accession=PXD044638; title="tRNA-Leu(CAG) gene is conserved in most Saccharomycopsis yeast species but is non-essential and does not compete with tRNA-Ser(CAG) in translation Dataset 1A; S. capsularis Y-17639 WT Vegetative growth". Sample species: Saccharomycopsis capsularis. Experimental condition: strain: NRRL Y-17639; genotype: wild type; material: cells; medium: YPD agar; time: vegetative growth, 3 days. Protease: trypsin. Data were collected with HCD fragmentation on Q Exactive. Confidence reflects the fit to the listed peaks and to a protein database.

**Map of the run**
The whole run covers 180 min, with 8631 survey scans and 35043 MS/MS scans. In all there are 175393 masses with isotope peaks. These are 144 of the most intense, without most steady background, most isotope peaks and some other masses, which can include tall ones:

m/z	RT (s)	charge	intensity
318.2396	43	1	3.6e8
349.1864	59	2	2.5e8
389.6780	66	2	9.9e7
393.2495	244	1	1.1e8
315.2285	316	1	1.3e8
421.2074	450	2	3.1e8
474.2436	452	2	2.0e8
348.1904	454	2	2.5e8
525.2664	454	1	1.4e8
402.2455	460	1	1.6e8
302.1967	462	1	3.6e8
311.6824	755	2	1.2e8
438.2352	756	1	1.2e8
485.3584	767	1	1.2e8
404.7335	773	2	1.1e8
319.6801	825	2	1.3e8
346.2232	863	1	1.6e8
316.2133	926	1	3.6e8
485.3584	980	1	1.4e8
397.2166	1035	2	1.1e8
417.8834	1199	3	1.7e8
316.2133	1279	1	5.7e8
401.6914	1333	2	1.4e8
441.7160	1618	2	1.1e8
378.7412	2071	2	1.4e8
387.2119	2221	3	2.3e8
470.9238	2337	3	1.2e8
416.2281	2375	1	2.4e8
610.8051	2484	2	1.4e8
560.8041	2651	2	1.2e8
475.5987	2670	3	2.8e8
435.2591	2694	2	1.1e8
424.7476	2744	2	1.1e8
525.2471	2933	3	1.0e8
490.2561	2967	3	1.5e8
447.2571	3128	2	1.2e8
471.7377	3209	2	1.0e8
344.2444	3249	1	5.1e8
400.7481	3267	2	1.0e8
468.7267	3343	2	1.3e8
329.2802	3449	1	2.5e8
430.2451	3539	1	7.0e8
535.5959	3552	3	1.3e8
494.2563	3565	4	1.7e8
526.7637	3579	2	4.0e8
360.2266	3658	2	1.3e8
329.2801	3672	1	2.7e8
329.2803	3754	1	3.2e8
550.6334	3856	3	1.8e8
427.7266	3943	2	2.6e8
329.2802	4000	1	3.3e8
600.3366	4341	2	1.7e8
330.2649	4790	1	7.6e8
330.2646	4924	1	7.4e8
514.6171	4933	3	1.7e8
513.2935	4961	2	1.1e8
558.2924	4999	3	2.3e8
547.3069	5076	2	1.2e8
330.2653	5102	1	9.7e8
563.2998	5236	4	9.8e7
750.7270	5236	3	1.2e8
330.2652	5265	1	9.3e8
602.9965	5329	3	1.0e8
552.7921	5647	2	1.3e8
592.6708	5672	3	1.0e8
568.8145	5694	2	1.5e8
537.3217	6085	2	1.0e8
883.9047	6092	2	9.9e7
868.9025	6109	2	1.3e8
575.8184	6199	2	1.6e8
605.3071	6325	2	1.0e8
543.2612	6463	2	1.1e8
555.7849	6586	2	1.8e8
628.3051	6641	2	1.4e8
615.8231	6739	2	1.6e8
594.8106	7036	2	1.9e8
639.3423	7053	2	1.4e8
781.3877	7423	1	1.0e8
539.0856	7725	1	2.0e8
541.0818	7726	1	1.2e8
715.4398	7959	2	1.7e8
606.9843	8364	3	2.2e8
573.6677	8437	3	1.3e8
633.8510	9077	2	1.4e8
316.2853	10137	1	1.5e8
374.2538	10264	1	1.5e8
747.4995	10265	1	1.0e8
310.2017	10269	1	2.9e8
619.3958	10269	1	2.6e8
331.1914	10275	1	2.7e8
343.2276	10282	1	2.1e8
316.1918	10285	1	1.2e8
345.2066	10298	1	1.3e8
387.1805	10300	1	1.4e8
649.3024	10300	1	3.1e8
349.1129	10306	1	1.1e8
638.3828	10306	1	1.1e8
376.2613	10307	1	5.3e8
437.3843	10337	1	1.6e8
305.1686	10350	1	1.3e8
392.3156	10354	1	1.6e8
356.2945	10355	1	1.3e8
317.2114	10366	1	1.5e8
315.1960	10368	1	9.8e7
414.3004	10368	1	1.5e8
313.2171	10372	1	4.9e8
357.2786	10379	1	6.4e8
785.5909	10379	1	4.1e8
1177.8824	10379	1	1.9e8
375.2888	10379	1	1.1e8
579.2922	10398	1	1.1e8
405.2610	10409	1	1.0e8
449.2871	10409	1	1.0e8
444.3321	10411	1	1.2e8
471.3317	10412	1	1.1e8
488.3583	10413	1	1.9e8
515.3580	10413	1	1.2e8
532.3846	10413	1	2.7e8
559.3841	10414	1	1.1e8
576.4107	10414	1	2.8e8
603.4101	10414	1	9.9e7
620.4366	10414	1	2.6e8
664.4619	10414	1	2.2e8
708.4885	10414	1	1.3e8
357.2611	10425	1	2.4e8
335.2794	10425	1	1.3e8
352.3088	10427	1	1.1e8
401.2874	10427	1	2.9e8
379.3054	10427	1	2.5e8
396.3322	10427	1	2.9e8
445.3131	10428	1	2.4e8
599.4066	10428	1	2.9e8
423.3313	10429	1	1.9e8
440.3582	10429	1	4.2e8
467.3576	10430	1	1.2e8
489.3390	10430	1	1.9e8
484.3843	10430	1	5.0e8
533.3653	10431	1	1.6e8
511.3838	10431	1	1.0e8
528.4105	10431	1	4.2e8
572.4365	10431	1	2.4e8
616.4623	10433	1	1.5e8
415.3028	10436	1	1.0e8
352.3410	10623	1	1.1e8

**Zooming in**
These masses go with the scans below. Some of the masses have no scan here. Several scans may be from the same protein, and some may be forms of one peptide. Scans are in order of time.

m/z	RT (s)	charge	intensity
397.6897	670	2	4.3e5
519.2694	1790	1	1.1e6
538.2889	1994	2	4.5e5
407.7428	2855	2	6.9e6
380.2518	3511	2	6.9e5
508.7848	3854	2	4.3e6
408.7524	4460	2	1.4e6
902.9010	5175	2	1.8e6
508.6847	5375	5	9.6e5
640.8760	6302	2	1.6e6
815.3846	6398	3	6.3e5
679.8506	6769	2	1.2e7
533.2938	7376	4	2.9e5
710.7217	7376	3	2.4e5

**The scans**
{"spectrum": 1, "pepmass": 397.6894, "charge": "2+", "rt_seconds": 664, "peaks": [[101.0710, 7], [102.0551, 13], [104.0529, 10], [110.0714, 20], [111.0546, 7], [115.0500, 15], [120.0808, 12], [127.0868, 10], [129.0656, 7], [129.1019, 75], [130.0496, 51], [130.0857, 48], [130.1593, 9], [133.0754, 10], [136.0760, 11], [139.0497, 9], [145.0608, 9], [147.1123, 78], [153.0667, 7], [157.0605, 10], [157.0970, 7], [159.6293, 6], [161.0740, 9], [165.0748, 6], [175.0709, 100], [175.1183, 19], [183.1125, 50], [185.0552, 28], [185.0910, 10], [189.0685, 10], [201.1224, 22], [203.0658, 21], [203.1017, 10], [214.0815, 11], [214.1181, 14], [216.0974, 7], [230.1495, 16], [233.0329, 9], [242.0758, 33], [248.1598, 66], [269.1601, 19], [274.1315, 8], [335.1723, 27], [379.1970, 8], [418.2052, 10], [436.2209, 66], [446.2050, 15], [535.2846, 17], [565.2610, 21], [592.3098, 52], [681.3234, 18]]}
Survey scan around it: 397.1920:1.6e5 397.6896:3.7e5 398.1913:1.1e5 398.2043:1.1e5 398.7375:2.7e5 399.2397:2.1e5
Fragment assignments: 147.11 (y1) | 248.16 (y2) | 379.20 (y3) | 436.22 (y4) | 535.28 (y5) | 592.31 (y6) | 203.07 (b2) | 129.10 (y1-H2O) | 130.09 (y1-NH3) | 230.15 (y2-H2O) | 185.06 (b2-H2O) | 242.08 (b3-H2O) | 175.07 (a2) | 145.06 (int(SG)) | 157.10 (int(GV)) | 161.07 (int(GM-CO)) | 189.07 (int(GM)) | 214.12 (int(GVG)) | 104.05 (immonium M)
Sequences that fit: {"DSGVGMTK": "99%"}

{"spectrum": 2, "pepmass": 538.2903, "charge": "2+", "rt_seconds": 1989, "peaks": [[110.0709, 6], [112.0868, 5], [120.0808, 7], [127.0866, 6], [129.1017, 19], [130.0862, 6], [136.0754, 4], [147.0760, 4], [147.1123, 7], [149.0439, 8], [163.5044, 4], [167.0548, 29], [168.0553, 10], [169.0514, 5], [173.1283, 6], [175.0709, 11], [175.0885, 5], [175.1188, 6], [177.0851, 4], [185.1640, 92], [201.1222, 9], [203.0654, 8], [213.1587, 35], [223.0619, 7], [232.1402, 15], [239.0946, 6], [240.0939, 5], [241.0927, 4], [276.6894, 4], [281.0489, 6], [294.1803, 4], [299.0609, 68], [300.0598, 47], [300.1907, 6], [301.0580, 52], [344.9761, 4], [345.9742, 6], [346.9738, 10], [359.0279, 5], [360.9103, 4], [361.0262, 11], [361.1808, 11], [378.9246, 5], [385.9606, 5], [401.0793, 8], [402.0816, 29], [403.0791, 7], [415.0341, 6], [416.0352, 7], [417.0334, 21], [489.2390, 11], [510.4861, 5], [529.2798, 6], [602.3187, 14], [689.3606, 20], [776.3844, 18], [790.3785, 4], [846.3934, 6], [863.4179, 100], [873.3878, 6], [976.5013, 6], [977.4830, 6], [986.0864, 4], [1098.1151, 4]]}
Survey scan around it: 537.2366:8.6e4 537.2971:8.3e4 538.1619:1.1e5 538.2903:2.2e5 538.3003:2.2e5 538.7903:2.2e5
Fragment assignments: 175.12 (y1) | 361.18 (y3) | 489.24 (y4) | 602.32 (y5) | 689.36 (y6) | 776.38 (y7) | 863.42 (y8) | 976.50 (y9) | 213.16 (b2) | 300.19 (b3) | 846.39 (y8-NH3) | 185.16 (a2) | 529.28 (prec-H2O(2+)) | 112.09 (immonium R-NH3)
Sequences that fit: {"VLSSSLQDAR": "99%"}

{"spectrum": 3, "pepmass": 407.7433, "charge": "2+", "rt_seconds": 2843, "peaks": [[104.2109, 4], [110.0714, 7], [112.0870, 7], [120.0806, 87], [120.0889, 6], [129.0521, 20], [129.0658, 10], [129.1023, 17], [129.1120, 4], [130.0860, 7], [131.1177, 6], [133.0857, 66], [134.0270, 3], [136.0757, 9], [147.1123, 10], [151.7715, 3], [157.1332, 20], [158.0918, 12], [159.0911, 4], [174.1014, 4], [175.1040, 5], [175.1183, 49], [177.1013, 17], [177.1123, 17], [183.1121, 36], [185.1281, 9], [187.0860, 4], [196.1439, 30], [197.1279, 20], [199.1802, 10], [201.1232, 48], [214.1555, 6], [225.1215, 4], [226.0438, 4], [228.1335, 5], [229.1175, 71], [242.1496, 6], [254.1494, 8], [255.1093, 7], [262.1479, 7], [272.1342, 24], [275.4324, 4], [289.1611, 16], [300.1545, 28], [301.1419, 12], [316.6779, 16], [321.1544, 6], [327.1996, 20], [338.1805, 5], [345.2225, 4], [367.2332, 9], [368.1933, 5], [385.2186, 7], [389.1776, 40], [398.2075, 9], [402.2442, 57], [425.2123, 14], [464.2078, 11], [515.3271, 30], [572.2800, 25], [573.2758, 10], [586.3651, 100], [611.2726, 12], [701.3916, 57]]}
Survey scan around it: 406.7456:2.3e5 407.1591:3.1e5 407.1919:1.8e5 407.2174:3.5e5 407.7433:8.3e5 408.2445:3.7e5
Fragment assignments: 175.12 (y1) | 289.16 (y2) | 402.24 (y3) | 515.33 (y4) | 586.37 (y5) | 701.39 (y6) | 229.12 (b2) | 300.15 (b3) | 158.09 (y1-NH3) | 272.13 (y2-NH3) | 385.22 (y3-NH3) | 201.12 (a2) | 157.13 (int(AL-CO)) | 185.13 (int(AL)) | 228.13 (int(IN)) | 112.09 (immonium R-NH3) | 129.11 (immonium R)
Sequences that fit: {"LDALINR": "98%"}

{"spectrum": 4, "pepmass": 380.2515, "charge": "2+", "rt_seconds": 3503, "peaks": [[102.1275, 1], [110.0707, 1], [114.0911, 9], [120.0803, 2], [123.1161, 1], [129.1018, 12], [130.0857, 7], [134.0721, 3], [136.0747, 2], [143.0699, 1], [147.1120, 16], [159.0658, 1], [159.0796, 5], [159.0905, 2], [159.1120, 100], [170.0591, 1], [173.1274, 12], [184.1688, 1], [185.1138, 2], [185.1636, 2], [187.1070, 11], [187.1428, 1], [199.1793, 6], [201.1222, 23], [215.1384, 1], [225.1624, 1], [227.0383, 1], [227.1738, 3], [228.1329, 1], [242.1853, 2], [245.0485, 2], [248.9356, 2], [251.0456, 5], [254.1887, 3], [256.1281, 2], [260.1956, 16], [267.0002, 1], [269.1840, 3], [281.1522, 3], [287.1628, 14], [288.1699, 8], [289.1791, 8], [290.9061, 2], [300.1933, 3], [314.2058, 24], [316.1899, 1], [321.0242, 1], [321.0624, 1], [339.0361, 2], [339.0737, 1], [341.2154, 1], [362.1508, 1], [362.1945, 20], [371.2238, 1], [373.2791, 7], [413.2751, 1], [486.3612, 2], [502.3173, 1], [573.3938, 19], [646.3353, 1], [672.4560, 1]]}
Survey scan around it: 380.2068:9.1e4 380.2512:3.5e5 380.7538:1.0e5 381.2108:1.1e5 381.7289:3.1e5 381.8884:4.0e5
Fragment assignments: 147.11 (y1) | 260.20 (y2) | 373.28 (y3) | 486.36 (y4) | 573.39 (y5) | 672.46 (y6) | 187.11 (b2) | 129.10 (y1-H2O) | 130.09 (y1-NH3) | 242.19 (y2-H2O) | 256.13 (b3-H2O) | 159.11 (a2) | 173.13 (int(SI-CO)) | 199.18 (int(IL-CO)) | 201.12 (int(SI)) | 227.17 (int(IL)) | 314.21 (int(SIL)) | 413.28 (int(VSIL))
Sequences that fit: {"SVSILIK": "85%", "SVSILLK": "5%"}
Mass alone cannot separate the I and L versions.

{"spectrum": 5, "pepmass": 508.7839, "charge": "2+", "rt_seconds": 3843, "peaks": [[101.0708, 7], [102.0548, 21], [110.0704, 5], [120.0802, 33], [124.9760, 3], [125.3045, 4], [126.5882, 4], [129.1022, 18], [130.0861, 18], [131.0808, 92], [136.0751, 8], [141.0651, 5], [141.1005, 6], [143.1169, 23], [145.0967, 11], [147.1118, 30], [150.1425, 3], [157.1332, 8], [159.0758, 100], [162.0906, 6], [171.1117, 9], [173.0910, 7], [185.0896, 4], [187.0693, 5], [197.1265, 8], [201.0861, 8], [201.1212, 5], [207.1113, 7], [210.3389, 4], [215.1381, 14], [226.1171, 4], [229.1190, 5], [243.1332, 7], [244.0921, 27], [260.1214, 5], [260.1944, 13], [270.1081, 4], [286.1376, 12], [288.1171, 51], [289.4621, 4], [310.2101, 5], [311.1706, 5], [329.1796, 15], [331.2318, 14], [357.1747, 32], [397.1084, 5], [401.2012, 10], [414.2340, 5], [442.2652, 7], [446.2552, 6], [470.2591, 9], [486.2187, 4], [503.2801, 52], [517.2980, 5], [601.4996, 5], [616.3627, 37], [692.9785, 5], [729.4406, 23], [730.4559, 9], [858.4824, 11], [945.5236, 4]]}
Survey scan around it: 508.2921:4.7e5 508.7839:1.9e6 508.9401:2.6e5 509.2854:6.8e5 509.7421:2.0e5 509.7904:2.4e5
Fragment assignments: none made
Sequences that fit: unknown

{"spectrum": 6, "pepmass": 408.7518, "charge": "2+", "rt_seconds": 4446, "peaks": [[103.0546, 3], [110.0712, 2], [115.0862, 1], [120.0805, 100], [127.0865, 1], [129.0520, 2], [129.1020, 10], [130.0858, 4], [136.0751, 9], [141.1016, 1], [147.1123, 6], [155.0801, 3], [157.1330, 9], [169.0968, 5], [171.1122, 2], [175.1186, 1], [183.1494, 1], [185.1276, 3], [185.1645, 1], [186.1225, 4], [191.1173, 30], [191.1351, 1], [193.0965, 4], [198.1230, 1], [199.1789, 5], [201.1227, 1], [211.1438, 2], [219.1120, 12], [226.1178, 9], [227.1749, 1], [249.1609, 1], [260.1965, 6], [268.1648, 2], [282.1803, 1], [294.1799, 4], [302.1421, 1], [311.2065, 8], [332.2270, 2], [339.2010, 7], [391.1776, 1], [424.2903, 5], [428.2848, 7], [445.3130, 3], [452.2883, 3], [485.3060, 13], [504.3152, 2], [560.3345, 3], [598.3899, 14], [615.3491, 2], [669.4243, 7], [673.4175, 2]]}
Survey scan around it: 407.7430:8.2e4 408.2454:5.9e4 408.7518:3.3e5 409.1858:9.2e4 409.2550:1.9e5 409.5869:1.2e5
Fragment assignments: 147.11 (y1) | 260.20 (y2) | 428.28 (y4) | 485.31 (y5) | 598.39 (y6) | 669.42 (y7) | 219.11 (b2) | 129.10 (y1-H2O) | 130.09 (y1-NH3) | 191.12 (a2) | 127.09 (int(GP-CO)) | 141.10 (int(PA-CO)) | 155.08 (int(GP)) | 157.13 (int(AL-CO)) | 169.10 (int(PA)) | 171.11 (int(LG)) | 185.13 (int(AL)) | 226.12 (int(GPA)) | 268.16 (int(LGP)) | 282.18 (int(PAL)) | 339.20 (int(ALGP)) | 120.08 (immonium F)
Sequences that fit: {"FALGPALK": "95%"}

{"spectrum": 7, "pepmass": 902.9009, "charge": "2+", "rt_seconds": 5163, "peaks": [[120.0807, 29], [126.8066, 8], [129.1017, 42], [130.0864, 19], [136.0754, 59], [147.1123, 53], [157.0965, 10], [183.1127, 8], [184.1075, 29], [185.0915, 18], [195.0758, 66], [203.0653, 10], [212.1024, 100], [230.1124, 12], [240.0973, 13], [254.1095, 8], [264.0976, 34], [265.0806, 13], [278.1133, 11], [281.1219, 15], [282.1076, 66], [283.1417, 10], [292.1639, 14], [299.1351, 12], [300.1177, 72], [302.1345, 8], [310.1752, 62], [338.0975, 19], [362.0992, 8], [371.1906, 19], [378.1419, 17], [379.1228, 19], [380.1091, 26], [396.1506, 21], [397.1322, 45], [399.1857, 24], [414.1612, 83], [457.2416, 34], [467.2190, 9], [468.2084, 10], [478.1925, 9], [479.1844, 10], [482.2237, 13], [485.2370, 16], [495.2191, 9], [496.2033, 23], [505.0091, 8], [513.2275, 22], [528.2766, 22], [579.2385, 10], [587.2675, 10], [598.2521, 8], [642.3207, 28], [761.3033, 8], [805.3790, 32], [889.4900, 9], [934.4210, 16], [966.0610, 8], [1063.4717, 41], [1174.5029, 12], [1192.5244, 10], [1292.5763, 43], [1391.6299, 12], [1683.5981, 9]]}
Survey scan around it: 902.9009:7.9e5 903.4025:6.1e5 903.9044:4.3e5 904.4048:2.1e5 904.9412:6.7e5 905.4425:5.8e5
Fragment assignments: 147.11 (y1) | 310.18 (y2) | 457.24 (y3) | 528.28 (y4) | 642.32 (y5) | 805.38 (y6) | 934.42 (y7) | 212.10 (b2) | 299.14 (b3) | 129.10 (y1-H2O) | 130.09 (y1-NH3) | 292.16 (y2-H2O) | 195.08 (b2-NH3) | 281.12 (b3-H2O) | 282.11 (b3-NH3) | 184.11 (a2) | 157.10 (int(PS-CO)) | 185.09 (int(PS)) | 230.11 (int(TQ)) | 278.11 (int(YN)) | 478.19 (int(EYNA)) | 120.08 (immonium F) | 136.08 (immonium Y)
Sequences that fit: {"NPSEVTQDEYNAFYK": "99%"}

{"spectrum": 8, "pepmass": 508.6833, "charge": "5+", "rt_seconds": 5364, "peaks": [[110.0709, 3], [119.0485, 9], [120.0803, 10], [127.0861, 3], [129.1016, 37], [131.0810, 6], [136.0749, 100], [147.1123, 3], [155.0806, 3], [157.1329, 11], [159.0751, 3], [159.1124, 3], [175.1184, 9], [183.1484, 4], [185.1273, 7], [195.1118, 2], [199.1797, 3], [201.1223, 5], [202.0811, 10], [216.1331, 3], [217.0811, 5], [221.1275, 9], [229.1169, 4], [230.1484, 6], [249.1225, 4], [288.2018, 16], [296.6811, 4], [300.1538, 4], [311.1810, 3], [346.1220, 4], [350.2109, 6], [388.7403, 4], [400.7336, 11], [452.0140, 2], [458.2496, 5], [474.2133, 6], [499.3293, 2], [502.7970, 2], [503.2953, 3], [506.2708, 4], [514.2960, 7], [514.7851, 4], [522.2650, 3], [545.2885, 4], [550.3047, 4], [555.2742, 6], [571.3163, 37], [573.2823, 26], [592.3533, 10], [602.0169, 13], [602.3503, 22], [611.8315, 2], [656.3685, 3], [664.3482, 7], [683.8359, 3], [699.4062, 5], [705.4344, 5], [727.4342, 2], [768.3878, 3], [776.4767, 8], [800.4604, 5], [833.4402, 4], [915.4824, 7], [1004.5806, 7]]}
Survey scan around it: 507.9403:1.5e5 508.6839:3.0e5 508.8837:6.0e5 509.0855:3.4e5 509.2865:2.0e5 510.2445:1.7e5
Fragment assignments: 175.12 (y1) | 288.20 (y2) | 514.30 (y4) | 571.32 (y5) | 699.41 (y6) | 350.21 (y6(2+)) | 800.46 (y7) | 400.73 (y7(2+)) | 915.48 (y8) | 458.25 (y8(2+)) | 514.79 (y9(2+)) | 550.30 (y10(2+)) | 602.02 (y17(3+)) | 656.37 (y18(3+)) | 216.13 (b2) | 474.21 (b4) | 573.28 (b5) | 664.35 (b12(2+)) | 506.27 (y9-NH3(2+)) | 555.27 (b5-H2O) | 545.29 (a5) | 127.09 (int(PG-CO)) | 155.08 (int(PG)) | 157.13 (int(LA-CO)) | 185.13 (int(LA)) | 201.12 (int(EV-CO)) | 217.08 (int(SE)) | 229.12 (int(EV)) | 230.15 (int(TK)) | 300.15 (int(ALD)) | 311.18 (int(PGR)) | 346.12 (int(SEE)) | 592.35 (int(PGRPLA)) | 136.07 (immonium Y) | 602.35 (y17(3+) 13C)
Sequences that fit: {"KSEEVYPGRPLAIALDTKGPEIR": "99%"}

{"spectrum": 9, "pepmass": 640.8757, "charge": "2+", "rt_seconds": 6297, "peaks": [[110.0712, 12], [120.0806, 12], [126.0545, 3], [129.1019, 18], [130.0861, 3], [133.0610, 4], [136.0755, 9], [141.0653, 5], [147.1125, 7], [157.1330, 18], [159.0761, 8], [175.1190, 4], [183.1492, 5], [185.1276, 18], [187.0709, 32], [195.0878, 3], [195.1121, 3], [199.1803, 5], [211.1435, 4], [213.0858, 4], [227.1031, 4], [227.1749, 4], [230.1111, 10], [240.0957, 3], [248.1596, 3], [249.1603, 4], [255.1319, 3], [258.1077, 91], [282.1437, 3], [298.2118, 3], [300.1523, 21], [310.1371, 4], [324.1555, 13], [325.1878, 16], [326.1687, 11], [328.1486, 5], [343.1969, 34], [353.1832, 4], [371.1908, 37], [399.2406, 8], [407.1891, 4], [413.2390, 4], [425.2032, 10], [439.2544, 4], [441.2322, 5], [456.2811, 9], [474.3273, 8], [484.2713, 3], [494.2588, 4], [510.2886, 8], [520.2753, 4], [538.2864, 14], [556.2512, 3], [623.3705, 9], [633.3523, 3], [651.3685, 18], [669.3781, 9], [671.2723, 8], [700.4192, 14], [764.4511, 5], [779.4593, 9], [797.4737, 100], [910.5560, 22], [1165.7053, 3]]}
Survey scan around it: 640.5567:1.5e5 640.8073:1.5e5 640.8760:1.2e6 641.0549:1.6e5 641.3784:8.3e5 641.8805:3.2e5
Fragment assignments: 147.11 (y1) | 474.33 (y4) | 700.42 (y6) | 797.47 (y7) | 399.24 (y7(2+)) | 910.56 (y8) | 187.07 (b2) | 258.11 (b3) | 371.19 (b4) | 484.27 (b5) | 129.10 (y1-H2O) | 130.09 (y1-NH3) | 779.46 (y7-H2O) | 240.10 (b3-H2O) | 353.18 (b4-H2O) | 159.08 (a2) | 230.11 (a3) | 343.20 (a4) | 456.28 (a5) | 157.13 (int(AI-CO)) | 183.15 (int(LP-CO)) | 185.13 (int(AI)) | 195.11 (int(PP)) | 199.18 (int(IL-CO)) | 211.14 (int(LP)) | 227.10 (int(PE)) | 227.17 (int(IL)) | 298.21 (int(AIL)) | 300.15 (int(DAI)) | 310.14 (int(PET-H2O)) | 324.16 (int(PPE)) | 328.15 (int(PET)) | 413.24 (int(DAIL)) | 425.20 (int(PPET)) | 441.23 (int(PETL)) | 538.29 (int(PPETL)) | 651.37 (int(PPETLL))
Sequences that fit: {"ADAILPPETLLK": "99%"}

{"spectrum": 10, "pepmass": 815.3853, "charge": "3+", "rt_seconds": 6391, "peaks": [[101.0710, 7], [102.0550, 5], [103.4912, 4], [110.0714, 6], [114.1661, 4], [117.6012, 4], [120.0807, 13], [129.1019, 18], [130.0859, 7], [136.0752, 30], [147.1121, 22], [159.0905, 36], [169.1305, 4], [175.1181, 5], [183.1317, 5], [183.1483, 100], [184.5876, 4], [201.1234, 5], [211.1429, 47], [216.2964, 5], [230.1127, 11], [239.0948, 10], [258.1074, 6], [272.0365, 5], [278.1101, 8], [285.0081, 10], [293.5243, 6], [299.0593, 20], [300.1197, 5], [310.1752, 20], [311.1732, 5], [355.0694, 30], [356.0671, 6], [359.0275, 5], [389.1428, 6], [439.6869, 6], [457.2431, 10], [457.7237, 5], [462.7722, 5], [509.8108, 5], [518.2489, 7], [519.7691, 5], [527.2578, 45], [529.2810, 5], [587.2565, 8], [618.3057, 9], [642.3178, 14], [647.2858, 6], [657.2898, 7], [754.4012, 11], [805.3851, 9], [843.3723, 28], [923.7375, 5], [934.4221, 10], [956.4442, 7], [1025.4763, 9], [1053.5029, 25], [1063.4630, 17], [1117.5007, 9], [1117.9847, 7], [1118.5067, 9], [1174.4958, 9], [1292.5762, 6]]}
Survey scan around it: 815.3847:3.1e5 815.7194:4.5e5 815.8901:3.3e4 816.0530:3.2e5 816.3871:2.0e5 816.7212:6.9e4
Against scan 7, this peptide measures about 639.35 Da heavier. Shared peaks include scan 7's y1, y2, y3, y5, y6 and y7.
Fragment assignments: 147.11 (y1) | 310.18 (y2) | 457.24 (y3) | 642.32 (y5) | 805.39 (y6) | 934.42 (y7) | 1117.50 (y18(2+)) | 211.14 (b2) | 754.40 (b6) | 129.10 (y1-H2O) | 130.09 (y1-NH3) | 183.15 (a2) | 201.12 (int(VT)) | 230.11 (int(TQ)) | 278.11 (int(YN)) | 101.07 (immonium Q) | 102.06 (immonium E) | 120.08 (immonium F) | 136.08 (immonium Y) | 159.09 (immonium W)
Sequences that fit: {"PLWSRNPSEVTQDEYNAFYK": "90%"}

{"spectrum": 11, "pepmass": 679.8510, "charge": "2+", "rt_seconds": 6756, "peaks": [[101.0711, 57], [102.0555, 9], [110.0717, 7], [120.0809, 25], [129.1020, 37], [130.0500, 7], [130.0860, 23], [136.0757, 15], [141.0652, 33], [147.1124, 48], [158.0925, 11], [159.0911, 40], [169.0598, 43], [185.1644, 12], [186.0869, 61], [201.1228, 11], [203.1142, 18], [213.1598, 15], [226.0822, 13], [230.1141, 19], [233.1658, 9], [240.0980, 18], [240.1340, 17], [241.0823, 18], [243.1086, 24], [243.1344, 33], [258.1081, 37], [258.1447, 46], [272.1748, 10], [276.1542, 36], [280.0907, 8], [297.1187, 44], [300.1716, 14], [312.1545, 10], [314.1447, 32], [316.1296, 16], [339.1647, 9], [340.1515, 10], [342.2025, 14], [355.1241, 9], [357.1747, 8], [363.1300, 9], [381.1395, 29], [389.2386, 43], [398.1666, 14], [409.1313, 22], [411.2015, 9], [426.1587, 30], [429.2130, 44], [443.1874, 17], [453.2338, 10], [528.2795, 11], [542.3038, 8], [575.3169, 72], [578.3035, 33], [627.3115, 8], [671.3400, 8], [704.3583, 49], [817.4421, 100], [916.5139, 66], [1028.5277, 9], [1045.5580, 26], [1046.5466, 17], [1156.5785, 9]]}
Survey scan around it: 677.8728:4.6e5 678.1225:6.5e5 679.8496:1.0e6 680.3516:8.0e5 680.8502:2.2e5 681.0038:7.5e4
Fragment assignments: 147.11 (y1) | 276.15 (y2) | 389.24 (y3) | 575.32 (y4) | 704.36 (y5) | 817.44 (y6) | 916.51 (y7) | 1045.56 (y8) | 186.09 (b2) | 314.14 (b3) | 443.19 (b4) | 129.10 (y1-H2O) | 130.09 (y1-NH3) | 258.14 (y2-H2O) | 1028.53 (y8-NH3) | 1156.58 (y9-NH3) | 578.30 (y9-H2O(2+)) | 169.06 (b2-NH3) | 297.12 (b3-NH3) | 426.16 (b4-NH3) | 158.09 (a2) | 671.34 (prec-NH3(2+)) | 185.16 (int(VL-CO)) | 213.16 (int(VL)) | 230.11 (int(QE-CO)) | 240.10 (int(QE-H2O)) | 243.11 (int(NQ)) | 243.13 (int(LE)) | 258.11 (int(QE)) | 272.17 (int(WL-CO)) | 300.17 (int(WL)) | 316.13 (int(EW)) | 339.16 (int(QEV-H2O)) | 342.20 (int(EVL)) | 357.17 (int(QEV)) | 411.20 (int(LEW-H2O)) | 429.21 (int(LEW)) | 528.28 (int(VLEW)) | 101.07 (immonium Q) | 102.06 (immonium E) | 159.09 (immonium W)
Sequences that fit: {"ANQEVLEWLEK": "99%"}

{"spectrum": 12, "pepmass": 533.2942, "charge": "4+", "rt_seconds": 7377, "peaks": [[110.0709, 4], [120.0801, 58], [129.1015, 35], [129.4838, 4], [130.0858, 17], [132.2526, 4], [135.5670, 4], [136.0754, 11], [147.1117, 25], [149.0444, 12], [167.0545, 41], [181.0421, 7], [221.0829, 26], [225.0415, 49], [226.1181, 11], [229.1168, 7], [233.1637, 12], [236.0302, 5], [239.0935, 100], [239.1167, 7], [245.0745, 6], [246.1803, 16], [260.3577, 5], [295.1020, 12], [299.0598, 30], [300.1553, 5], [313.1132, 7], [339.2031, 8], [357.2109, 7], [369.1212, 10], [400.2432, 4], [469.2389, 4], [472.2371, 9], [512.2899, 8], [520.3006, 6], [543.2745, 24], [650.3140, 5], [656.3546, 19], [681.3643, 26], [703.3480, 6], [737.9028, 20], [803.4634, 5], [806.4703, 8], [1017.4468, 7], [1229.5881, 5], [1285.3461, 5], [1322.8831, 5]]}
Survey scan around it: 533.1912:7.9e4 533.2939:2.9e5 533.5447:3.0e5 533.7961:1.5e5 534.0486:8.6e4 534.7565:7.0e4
Fragment assignments: 147.11 (y1) | 246.18 (y2) | 681.36 (y12(2+)) | 737.90 (y13(2+)) | 357.21 (b3) | 472.24 (b4) | 543.27 (b5) | 656.35 (b6) | 520.30 (b9(2+)) | 129.10 (y1-H2O) | 130.09 (y1-NH3) | 226.12 (b2-H2O) | 339.20 (b3-H2O) | 300.16 (int(LDA)) | 512.29 (int(NRIQ)) | 120.08 (immonium F)
Sequences that fit: {"DKLDALINRIQFGGDEVVK": "90%"}

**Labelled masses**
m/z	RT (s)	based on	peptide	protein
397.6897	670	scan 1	DSGVGMTK	Hsp90 family chaperone (A0AAV5QG49)
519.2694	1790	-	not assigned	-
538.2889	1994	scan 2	VLSSSLQDAR	COPII subunit (A0AAV5QFY2)
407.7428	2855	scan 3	LDALINR	Malate dehydrogenase (A0AAV5QS28)
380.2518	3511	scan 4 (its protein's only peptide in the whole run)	SVSILIK	T-complex protein 1 subunit zeta (A0AAV5QG01) (rests on one peptide)
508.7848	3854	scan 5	not assigned	-
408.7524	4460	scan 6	FALGPALK	COPII subunit (A0AAV5QFY2)
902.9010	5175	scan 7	NPSEVTQDEYNAFYK	Hsp90 family chaperone (A0AAV5QG49)
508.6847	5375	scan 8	KSEEVYPGRPLAIALDTKGPEIR	Pyruvate kinase (A0AAV5QDD5)
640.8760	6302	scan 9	ADAILPPETLLK	Ribosomal 60S subunit protein L7A (A0AAV5QD89)
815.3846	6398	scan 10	PLWSRNPSEVTQDEYNAFYK	Hsp90 family chaperone (A0AAV5QG49)
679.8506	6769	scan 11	ANQEVLEWLEK	Citrate synthase (A0AAV5QSZ0)
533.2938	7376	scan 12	DKLDALINRIQFGGDEVVK	Malate dehydrogenase (A0AAV5QS28)
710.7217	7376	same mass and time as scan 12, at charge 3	DKLDALINRIQFGGDEVVK	Malate dehydrogenase (A0AAV5QS28)

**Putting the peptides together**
- Scans 1, 7 and 10: 3 peptides of Hsp90 family chaperone (DASC09_009120, A0AAV5QG49, Saccharomycopsis crataegensis). These scans cover residues 82-89 and 270-289 of its 703 residues.
- Scans 2 and 6: 2 peptides of COPII subunit (DASC09_005790, A0AAV5QFY2, Saccharomycopsis crataegensis). These scans cover residues 458-465 and 699-708 of its 964 residues.
- Scans 3 and 12: 2 peptides of Malate dehydrogenase (DASC09_047050, A0AAV5QS28, Saccharomycopsis crataegensis). These scans cover residues 214-232 of its 335 residues.